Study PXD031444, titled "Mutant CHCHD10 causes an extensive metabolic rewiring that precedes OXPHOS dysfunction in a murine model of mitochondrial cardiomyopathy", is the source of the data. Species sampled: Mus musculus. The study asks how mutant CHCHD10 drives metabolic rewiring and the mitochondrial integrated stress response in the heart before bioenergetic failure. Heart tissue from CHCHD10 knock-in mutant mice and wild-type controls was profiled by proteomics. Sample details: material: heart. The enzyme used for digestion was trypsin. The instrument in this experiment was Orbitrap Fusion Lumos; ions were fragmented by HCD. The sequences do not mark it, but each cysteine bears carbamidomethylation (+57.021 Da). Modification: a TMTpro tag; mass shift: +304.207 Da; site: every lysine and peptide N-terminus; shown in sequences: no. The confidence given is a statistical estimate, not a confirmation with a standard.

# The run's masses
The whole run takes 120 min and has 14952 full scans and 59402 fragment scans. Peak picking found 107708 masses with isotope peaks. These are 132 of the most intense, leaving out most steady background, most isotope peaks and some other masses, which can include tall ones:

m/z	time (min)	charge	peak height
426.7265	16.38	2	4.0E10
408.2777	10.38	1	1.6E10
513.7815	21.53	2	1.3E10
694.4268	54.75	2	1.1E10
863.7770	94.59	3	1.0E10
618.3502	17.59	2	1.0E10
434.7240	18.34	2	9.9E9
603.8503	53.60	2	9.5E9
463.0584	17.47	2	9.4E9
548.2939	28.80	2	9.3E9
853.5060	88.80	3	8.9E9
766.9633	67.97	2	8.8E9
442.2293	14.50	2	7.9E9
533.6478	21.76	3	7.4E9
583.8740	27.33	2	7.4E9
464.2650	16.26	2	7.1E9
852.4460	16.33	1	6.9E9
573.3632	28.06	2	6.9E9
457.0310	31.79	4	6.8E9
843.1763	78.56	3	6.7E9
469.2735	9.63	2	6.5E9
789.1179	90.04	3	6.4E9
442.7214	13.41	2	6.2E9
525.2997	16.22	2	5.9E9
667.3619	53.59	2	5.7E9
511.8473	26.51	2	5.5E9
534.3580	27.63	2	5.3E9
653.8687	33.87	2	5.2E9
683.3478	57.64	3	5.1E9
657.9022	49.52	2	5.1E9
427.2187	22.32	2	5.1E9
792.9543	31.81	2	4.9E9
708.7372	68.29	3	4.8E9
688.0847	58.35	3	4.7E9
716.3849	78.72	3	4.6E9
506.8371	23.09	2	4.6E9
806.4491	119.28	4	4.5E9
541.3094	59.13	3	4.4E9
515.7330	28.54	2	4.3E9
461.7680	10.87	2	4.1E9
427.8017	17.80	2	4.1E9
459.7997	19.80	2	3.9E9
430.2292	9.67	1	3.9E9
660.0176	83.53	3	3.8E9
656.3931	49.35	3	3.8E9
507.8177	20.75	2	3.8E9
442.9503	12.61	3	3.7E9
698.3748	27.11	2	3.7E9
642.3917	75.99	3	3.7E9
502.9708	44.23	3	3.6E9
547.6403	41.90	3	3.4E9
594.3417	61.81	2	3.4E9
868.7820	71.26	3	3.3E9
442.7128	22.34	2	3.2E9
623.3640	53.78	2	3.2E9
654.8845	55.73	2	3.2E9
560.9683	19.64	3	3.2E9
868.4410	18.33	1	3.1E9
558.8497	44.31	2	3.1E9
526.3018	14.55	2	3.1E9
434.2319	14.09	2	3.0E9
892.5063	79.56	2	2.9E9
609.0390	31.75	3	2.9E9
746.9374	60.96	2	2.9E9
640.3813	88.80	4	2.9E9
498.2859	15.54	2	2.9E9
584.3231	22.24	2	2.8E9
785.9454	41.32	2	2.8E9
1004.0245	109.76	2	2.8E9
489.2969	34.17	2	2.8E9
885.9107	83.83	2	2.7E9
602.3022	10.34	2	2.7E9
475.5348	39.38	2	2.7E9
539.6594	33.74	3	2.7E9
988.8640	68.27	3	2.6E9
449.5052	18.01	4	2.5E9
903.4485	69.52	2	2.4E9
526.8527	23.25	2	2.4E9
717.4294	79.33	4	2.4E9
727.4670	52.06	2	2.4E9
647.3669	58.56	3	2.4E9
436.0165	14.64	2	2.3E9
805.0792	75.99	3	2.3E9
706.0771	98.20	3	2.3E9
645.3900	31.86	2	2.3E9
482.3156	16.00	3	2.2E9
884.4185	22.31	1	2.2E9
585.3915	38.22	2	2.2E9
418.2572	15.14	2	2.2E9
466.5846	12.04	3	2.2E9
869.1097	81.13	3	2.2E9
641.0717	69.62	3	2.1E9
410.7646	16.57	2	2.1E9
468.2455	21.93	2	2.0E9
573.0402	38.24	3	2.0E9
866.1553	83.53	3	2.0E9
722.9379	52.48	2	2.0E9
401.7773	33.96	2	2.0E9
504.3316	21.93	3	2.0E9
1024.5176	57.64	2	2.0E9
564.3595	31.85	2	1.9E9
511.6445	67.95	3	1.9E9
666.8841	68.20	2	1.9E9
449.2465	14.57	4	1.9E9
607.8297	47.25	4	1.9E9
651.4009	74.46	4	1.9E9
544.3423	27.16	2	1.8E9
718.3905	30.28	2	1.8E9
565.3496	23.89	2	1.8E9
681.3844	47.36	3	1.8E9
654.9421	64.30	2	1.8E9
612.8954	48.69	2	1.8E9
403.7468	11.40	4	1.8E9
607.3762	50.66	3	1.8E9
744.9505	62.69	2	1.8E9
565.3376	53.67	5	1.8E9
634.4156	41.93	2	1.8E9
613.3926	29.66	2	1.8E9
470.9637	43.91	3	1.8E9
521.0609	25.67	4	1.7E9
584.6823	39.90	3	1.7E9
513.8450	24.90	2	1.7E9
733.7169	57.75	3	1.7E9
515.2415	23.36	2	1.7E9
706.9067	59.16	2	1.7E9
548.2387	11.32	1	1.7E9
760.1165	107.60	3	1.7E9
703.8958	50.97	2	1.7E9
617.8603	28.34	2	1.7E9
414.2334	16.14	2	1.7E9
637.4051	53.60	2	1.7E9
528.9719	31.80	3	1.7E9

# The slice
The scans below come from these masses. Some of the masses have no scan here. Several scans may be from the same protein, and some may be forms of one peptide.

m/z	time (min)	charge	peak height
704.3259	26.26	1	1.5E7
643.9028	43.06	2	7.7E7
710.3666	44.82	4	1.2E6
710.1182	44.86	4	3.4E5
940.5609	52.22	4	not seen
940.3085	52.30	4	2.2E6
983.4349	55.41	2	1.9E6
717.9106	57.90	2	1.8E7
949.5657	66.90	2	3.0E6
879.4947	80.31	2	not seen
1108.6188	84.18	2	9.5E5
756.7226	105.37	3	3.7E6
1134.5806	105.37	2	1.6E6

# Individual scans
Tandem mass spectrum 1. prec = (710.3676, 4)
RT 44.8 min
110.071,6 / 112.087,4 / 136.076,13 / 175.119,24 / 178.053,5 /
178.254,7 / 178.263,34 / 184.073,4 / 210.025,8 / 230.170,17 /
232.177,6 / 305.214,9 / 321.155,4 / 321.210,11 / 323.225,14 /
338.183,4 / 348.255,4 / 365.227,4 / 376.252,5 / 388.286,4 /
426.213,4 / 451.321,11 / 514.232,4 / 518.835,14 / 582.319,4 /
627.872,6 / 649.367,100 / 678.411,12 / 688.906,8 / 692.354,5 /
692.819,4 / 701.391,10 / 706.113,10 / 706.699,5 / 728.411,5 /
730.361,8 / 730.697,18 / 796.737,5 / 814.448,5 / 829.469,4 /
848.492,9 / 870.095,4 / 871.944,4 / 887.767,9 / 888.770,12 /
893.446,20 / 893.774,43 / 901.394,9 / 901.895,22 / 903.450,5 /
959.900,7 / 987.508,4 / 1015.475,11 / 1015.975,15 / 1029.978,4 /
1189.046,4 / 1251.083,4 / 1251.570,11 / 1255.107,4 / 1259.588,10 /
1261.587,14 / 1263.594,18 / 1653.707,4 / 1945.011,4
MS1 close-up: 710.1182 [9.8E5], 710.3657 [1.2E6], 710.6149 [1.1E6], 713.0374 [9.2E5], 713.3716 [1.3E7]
Best candidate: AKIDMSSNNGCMRDPTLYR picked at isotope +1
Estimated probability: 0.90
Also possible: n/a
Source protein: Bifunctional glutamate/proline--tRNA ligase (Eprs1, Q8CGC7)
Assignments: y(1)+ at 175.12; y(2)+ at 338.18; y(5)+ at 649.37; y(15)++ at 901.39; b(1)+ at 376.25; b(4)++ at 518.84; b(6)++ at 627.87; b(8)++ at 728.41; b(14)+++ at 730.36; y(2)-NH3+ at 321.16; y(10)-NH3+ at 1251.57; y(14)-NH3+ at 1653.71; a(1)+ at 348.26; R-NH3 immonium at 112.09; Y immonium at 136.08; tag ion at 305.21; b(14)+++ isotope at 730.70; y(15)++ isotope at 901.90

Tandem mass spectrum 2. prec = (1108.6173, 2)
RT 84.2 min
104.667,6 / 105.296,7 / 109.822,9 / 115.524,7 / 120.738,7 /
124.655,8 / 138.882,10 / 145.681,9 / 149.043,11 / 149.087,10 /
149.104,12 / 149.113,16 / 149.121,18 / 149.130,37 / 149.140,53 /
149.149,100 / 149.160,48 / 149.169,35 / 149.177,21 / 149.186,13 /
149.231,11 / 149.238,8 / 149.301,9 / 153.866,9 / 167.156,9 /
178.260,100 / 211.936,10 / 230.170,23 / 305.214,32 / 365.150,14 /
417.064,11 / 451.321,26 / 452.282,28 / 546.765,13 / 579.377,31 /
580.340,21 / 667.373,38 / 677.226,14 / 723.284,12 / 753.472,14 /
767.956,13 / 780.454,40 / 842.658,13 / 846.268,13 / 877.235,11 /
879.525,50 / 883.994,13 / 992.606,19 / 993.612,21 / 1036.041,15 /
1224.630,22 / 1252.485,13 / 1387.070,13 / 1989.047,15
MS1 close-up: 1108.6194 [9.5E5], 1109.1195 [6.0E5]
Best candidate: FQSIVIGCALEDQK
Estimated probability: 0.99
Also possible: n/a
Source protein: BAG family molecular chaperone regulator 2 (Bag2, Q91YN9)
Assignments: y(1)+ at 451.32; y(2)+ at 579.38; y(8)+ at 1224.63; b(1)+ at 452.28; b(2)+ at 580.34; b(3)+ at 667.37; b(4)+ at 780.45; b(5)+ at 879.53; b(6)+ at 992.61; tag ion at 305.21; b(6)+ isotope at 993.61

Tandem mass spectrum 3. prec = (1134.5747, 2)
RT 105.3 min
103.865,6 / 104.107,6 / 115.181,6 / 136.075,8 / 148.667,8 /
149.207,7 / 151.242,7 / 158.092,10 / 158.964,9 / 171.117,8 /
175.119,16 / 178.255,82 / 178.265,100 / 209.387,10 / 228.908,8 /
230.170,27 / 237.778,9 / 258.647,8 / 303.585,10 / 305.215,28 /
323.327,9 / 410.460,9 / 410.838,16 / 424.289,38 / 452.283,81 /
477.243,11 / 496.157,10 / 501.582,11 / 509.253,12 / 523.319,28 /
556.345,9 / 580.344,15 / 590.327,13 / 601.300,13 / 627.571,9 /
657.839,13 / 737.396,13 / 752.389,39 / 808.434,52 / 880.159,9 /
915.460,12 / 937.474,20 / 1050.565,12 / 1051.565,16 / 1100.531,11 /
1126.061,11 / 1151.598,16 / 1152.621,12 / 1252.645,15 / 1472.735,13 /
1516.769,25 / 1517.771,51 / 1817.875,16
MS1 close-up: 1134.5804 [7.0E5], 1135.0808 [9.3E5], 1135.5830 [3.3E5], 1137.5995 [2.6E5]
Best candidate: FAGGDYTTTIEAFISASGR
Estimated probability: 0.99
Also possible: n/a
Source protein: Bifunctional glutamate/proline--tRNA ligase (Eprs1, Q8CGC7)
Assignments: y(1)+ at 175.12; y(5)+ at 477.24; y(6)+ at 590.33; y(7)+ at 737.40; y(8)+ at 808.43; y(9)+ at 937.47; y(10)+ at 1050.57; y(11)+ at 1151.60; y(12)+ at 1252.65; y(14)+ at 1516.77; b(1)+ at 452.28; b(2)+ at 523.32; b(3)+ at 580.34; b(5)+ at 752.39; b(6)+ at 915.46; y(1)-NH3+ at 158.09; a(1)+ at 424.29; precursor-NH3++ at 1126.06; Y immonium at 136.08; tag ion at 305.22; y(10)+ isotope at 1051.57

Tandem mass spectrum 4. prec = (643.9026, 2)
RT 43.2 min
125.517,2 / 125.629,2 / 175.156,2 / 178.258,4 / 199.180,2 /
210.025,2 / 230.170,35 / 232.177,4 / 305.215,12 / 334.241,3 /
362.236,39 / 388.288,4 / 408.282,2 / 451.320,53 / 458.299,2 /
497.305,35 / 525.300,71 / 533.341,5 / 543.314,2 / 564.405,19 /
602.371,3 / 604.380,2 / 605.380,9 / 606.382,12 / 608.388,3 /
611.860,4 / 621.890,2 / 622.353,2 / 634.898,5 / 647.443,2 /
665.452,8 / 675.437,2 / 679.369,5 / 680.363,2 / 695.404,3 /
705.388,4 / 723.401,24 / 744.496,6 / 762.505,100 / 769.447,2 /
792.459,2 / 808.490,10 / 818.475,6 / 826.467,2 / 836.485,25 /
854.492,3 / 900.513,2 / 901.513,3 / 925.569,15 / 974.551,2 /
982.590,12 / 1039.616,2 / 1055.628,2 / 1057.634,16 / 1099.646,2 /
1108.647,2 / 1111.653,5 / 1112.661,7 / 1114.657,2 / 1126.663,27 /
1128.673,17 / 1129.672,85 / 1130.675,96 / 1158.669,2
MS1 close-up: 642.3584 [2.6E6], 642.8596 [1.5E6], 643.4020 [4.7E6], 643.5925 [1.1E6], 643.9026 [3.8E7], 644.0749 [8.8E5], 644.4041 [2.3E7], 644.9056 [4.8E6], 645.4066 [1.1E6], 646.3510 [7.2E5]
Best candidate: no peptide assigned

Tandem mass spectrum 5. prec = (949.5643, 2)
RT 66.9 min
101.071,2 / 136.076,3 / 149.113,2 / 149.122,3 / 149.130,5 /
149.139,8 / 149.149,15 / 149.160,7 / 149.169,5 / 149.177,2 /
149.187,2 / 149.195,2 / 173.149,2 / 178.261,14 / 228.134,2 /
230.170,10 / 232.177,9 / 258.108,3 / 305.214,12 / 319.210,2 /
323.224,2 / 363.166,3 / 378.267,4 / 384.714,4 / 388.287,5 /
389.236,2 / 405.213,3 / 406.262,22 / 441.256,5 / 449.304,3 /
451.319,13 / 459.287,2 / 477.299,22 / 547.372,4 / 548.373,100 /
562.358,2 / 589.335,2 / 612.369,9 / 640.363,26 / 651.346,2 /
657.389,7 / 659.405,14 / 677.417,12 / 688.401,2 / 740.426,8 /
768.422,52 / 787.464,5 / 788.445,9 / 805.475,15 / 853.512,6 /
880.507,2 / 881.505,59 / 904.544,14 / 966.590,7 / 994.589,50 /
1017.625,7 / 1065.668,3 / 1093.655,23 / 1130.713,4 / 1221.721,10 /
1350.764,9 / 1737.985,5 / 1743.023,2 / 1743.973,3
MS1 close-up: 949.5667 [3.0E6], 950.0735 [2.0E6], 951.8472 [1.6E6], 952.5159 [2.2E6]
Best candidate: TAYQLLVQEPK
Estimated probability: 0.99
Also possible: n/a
Source protein: a variant or close relative of Obscurin (Obscn, A2AAJ9)
Assignments: y(1)+ at 451.32; y(2)+ at 548.37; y(3)+ at 677.42; y(4)+ at 805.48; y(5)+ at 904.54; y(6)+ at 1017.63; y(7)+ at 1130.71; b(1)+ at 406.26; b(2)+ at 477.30; b(3)+ at 640.36; b(4)+ at 768.42; b(5)+ at 881.51; b(6)+ at 994.59; b(7)+ at 1093.66; b(8)+ at 1221.72; b(9)+ at 1350.76; y(3)-H2O+ at 659.41; y(4)-H2O+ at 787.46; y(4)-NH3+ at 788.45; b(2)-H2O+ at 459.29; a(1)+ at 378.27; a(2)+ at 449.30; a(3)+ at 612.37; a(4)+ at 740.43; a(5)+ at 853.51; a(6)+ at 966.59; a(7)+ at 1065.67; int VQ at 228.13; int QE at 258.11; int AYQ at 363.17; int YQL at 405.21; Q immonium at 101.07; Y immonium at 136.08; tag ion at 305.21

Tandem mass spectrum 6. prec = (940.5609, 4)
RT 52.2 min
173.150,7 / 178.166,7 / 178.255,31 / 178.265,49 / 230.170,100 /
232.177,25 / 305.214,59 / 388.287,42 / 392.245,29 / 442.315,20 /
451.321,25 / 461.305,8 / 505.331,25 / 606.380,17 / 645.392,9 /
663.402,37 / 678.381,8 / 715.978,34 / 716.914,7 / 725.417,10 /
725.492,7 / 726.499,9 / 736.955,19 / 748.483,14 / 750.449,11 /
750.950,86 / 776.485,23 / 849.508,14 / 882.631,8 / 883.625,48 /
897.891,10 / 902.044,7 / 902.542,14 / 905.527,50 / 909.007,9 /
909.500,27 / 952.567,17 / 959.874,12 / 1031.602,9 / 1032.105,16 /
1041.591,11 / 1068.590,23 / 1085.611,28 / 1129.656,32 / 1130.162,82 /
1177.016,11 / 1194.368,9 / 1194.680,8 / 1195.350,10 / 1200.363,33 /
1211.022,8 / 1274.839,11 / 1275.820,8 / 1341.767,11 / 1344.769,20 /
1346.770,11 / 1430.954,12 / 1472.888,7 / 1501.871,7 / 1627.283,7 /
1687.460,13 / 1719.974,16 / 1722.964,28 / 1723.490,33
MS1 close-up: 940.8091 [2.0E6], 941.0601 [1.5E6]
Best candidate: SLTGIEYKPVSATGAEDKDKK picked at isotope +1
Estimated probability: 0.99
Also possible: n/a
Source protein: Bifunctional glutamate/proline--tRNA ligase (Eprs1, Q8CGC7)
Assignments: y(1)+ at 451.32; y(2)+ at 883.63; y(2)++ at 442.32; y(4)+ at 1430.95; y(4)++ at 715.98; y(8)++ at 902.04; y(9)++ at 952.57; y(11)++ at 1031.60; y(13)++ at 1129.66; b(1)+ at 392.25; b(2)+ at 505.33; b(3)+ at 606.38; b(4)+ at 663.40; b(5)+ at 776.49; b(6)+ at 905.53; b(7)+ at 1068.59; b(8)++ at 750.95; b(4)-H2O+ at 645.39; int EYK at 725.42; tag ion at 305.21; y(8)++ isotope at 902.54; y(11)++ isotope at 1032.11; y(13)++ isotope at 1130.16

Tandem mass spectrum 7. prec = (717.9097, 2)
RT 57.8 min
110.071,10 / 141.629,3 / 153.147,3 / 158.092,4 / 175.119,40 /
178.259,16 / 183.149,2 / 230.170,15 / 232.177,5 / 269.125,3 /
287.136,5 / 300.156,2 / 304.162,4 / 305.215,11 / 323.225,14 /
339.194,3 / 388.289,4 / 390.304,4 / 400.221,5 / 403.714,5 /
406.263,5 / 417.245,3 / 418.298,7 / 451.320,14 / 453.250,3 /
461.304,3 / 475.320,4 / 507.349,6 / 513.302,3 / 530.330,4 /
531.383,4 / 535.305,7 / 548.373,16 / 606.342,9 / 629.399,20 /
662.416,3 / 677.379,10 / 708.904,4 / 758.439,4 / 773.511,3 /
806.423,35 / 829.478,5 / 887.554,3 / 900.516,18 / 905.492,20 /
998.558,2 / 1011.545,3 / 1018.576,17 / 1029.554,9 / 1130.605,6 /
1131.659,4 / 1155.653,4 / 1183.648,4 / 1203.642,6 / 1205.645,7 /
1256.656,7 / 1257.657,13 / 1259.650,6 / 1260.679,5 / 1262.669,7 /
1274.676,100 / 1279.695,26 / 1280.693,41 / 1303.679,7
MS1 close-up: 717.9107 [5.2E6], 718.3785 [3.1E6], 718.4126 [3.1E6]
Best candidate: QPVEAGARFR
Estimated probability: 0.25
Also possible: n/a
Source protein: Obscurin (Obscn, A2AAJ9), if the peptide is right
Assignments: y(1)+ at 175.12; y(5)+ at 606.34; y(6)+ at 677.38; y(6)++ at 339.19; y(7)+ at 806.42; y(7)++ at 403.71; y(8)+ at 905.49; y(8)++ at 453.25; b(2)+ at 530.33; b(3)+ at 629.40; b(4)+ at 758.44; b(5)+ at 829.48; b(9)+ at 1260.68; y(1)-NH3+ at 158.09; b(2)-NH3+ at 513.30; precursor-H2O++ at 708.90; int VEA at 300.16; tag ion at 305.22

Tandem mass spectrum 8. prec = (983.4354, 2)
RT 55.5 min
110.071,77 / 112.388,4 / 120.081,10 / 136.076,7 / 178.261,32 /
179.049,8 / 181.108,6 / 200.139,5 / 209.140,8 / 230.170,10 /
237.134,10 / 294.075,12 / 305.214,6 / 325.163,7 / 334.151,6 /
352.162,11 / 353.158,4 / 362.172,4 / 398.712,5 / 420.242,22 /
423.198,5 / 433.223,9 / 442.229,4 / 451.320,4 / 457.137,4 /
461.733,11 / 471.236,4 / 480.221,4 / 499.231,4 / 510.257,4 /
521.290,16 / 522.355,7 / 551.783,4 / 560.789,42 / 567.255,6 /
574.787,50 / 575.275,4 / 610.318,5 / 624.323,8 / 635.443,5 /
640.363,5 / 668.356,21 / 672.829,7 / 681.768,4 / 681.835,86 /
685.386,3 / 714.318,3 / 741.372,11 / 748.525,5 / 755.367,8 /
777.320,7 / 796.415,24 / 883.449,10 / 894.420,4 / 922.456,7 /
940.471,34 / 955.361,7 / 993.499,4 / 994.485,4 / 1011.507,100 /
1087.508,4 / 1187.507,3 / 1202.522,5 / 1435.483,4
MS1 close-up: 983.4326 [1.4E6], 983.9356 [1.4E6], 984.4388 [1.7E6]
Best candidate: DTFQSGAHVDFYDC
Estimated probability: 0.99
Also possible: n/a
Source protein: Sepiapterin reductase (Spr, Q91XH5)
Assignments: y(1)+ at 179.05; y(2)+ at 294.08; y(3)+ at 457.14; y(7)+ at 955.36; b(1)+ at 420.24; b(2)+ at 521.29; b(3)+ at 668.36; b(4)+ at 796.42; b(5)+ at 883.45; b(6)+ at 940.47; b(7)+ at 1011.51; b(8)++ at 574.79; b(9)++ at 624.32; b(10)++ at 681.84; b(11)++ at 755.37; b(13)++ at 894.42; b(6)-H2O+ at 922.46; b(7)-H2O+ at 993.50; b(7)-NH3+ at 994.49; b(10)-H2O++ at 672.83; a(3)+ at 640.36; int HV-CO at 209.14; int HV at 237.13; int HVD at 352.16; int SGAH at 353.16; int VDF at 362.17; int AHVD at 423.20; int HVDF at 499.23; H immonium at 110.07; F immonium at 120.08; Y immonium at 136.08; tag ion at 305.21

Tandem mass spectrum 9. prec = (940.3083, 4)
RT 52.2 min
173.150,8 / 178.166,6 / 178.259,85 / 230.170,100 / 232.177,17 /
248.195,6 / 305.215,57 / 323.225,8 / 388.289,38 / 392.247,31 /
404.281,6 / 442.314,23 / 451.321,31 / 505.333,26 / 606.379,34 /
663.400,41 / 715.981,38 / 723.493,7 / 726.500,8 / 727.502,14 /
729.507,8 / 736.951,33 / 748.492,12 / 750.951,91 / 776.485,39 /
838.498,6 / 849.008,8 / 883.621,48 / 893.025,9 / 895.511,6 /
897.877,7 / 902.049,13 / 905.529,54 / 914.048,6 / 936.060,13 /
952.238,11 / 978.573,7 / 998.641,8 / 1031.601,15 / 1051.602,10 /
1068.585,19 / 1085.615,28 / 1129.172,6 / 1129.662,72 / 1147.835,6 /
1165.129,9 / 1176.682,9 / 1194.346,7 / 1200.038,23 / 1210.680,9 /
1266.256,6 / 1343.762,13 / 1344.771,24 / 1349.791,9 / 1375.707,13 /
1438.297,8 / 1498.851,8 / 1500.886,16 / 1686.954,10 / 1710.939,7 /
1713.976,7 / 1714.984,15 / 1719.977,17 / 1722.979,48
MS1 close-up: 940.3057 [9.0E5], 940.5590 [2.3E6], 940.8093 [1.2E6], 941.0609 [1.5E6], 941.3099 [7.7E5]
Best candidate: SLTGIEYKPVSATGAEDKDKK
Estimated probability: 0.99
Also possible: n/a
Source protein: Bifunctional glutamate/proline--tRNA ligase (Eprs1, Q8CGC7)
Assignments: y(1)+ at 451.32; y(2)+ at 883.62; y(2)++ at 442.31; y(3)+ at 998.64; y(4)++ at 715.98; y(8)++ at 902.05; y(11)++ at 1031.60; y(13)++ at 1129.66; y(18)+++ at 1051.60; b(1)+ at 392.25; b(2)+ at 505.33; b(3)+ at 606.38; b(4)+ at 663.40; b(5)+ at 776.49; b(6)+ at 905.53; b(7)+ at 1068.59; b(8)+ at 1500.89; b(8)++ at 750.95; b(10)++ at 849.01; b(13)++ at 978.57; b(19)++ at 1438.30; y(8)-H2O++ at 893.03; a(5)+ at 748.49; precursor-NH3++++ at 936.06; int IEYK at 838.50; tag ion at 305.22

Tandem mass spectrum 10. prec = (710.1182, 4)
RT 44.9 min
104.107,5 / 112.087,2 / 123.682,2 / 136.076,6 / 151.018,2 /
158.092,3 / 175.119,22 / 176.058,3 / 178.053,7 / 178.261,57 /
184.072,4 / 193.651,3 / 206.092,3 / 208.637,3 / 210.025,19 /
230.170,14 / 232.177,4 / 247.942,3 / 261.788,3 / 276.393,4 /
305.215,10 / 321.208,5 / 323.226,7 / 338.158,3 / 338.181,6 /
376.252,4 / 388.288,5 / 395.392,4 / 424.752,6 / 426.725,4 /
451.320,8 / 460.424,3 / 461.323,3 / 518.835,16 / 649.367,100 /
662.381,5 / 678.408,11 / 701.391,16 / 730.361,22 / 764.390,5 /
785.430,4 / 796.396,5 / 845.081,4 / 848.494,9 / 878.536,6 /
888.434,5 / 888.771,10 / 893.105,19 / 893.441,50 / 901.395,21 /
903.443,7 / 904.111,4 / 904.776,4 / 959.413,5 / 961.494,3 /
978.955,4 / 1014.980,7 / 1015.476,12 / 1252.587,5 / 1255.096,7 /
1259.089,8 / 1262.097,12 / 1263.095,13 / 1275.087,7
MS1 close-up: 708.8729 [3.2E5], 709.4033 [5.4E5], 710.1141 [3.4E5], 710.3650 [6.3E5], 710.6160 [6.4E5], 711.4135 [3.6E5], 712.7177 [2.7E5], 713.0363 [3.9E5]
Best candidate: AKIDMSSNNGCMRDPTLYR
Estimated probability: 0.90
Also possible: n/a
Source protein: Bifunctional glutamate/proline--tRNA ligase (Eprs1, Q8CGC7)
Assignments: y(1)+ at 175.12; y(2)+ at 338.18; y(5)+ at 649.37; y(6)+ at 764.39; y(15)++ at 901.40; b(1)+ at 376.25; b(3)++ at 461.32; b(4)++ at 518.84; b(9)++ at 785.43; b(14)+++ at 730.36; b(16)+++ at 796.40; b(18)+++ at 888.43; y(1)-NH3+ at 158.09; b(7)-H2O++ at 662.38; R-NH3 immonium at 112.09; Y immonium at 136.08; tag ion at 305.22; b(18)+++ isotope at 888.77

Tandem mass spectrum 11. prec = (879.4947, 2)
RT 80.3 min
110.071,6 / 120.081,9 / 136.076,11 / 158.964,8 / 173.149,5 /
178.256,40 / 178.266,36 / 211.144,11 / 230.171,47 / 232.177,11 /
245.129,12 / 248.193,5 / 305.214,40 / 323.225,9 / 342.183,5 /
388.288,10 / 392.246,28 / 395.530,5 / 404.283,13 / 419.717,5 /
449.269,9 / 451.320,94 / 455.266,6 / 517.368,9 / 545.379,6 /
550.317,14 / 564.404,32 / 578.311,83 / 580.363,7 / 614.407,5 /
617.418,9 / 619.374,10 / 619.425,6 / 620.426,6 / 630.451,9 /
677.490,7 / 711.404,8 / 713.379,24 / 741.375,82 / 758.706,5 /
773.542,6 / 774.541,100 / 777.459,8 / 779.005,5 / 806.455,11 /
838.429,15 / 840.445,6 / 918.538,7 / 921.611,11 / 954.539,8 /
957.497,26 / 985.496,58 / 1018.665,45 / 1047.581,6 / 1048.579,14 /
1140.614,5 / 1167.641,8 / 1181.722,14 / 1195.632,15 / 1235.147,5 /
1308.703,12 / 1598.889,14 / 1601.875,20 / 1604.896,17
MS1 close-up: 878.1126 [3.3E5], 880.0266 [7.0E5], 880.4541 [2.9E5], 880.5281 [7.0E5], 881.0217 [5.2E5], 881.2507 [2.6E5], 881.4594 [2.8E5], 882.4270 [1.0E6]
Best candidate: SLNWLEMEK
Estimated probability: 0.90
Also possible: n/a
Source protein: Proteasome assembly chaperone 2 (Psmg2, Q9EST4)
Assignments: y(1)+ at 451.32; y(2)+ at 580.36; y(3)+ at 711.40; y(4)+ at 840.45; b(1)+ at 392.25; b(3)+ at 619.37; b(5)+ at 918.54; b(6)+ at 1047.58; tag ion at 305.21
Further peaks fit a co-eluting peptide: SGEYPFPLIK/2 at m/z 880.02, with b(2)+ at 449.27; y(2)+ at 564.40; b(3)+ at 578.31; y(3)+ at 677.49; b(4)+ at 741.38; y(4)+ at 774.54; b(5)+ at 838.43; y(5)+ at 921.61; b(6)+ at 985.50; y(6)+ at 1018.67; y(7)+ at 1181.72; b(8)+ at 1195.63

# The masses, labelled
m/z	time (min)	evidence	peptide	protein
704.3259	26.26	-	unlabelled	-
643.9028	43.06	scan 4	unlabelled	-
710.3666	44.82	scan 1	AKIDMSSNNGCMRDPTLYR picked at isotope +1	Eprs1
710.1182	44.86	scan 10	AKIDMSSNNGCMRDPTLYR	Eprs1
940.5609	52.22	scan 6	SLTGIEYKPVSATGAEDKDKK picked at isotope +1	Eprs1
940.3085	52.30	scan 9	SLTGIEYKPVSATGAEDKDKK	Eprs1
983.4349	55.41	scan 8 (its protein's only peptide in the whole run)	DTFQSGAHVDFYDC	Spr (rests on one peptide)
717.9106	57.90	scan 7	QPVEAGARFR (only a guess)	Obscn, if the peptide is right
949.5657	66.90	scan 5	TAYQLLVQEPK	a variant or close relative of Obscn
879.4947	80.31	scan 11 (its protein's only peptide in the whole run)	SLNWLEMEK	Psmg2 (rests on one peptide)
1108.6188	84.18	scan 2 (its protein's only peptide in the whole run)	FQSIVIGCALEDQK	Bag2 (rests on one peptide)
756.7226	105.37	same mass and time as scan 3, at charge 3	FAGGDYTTTIEAFISASGR	Eprs1
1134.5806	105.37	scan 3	FAGGDYTTTIEAFISASGR	Eprs1

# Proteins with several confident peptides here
- Scans 1, 3, 6, 9 and 10: 3 peptides of Bifunctional glutamate/proline--tRNA ligase (Eprs1, Q8CGC7). These scans cover residues 340-358, 944-964 and 1216-1234 of its 1512 residues.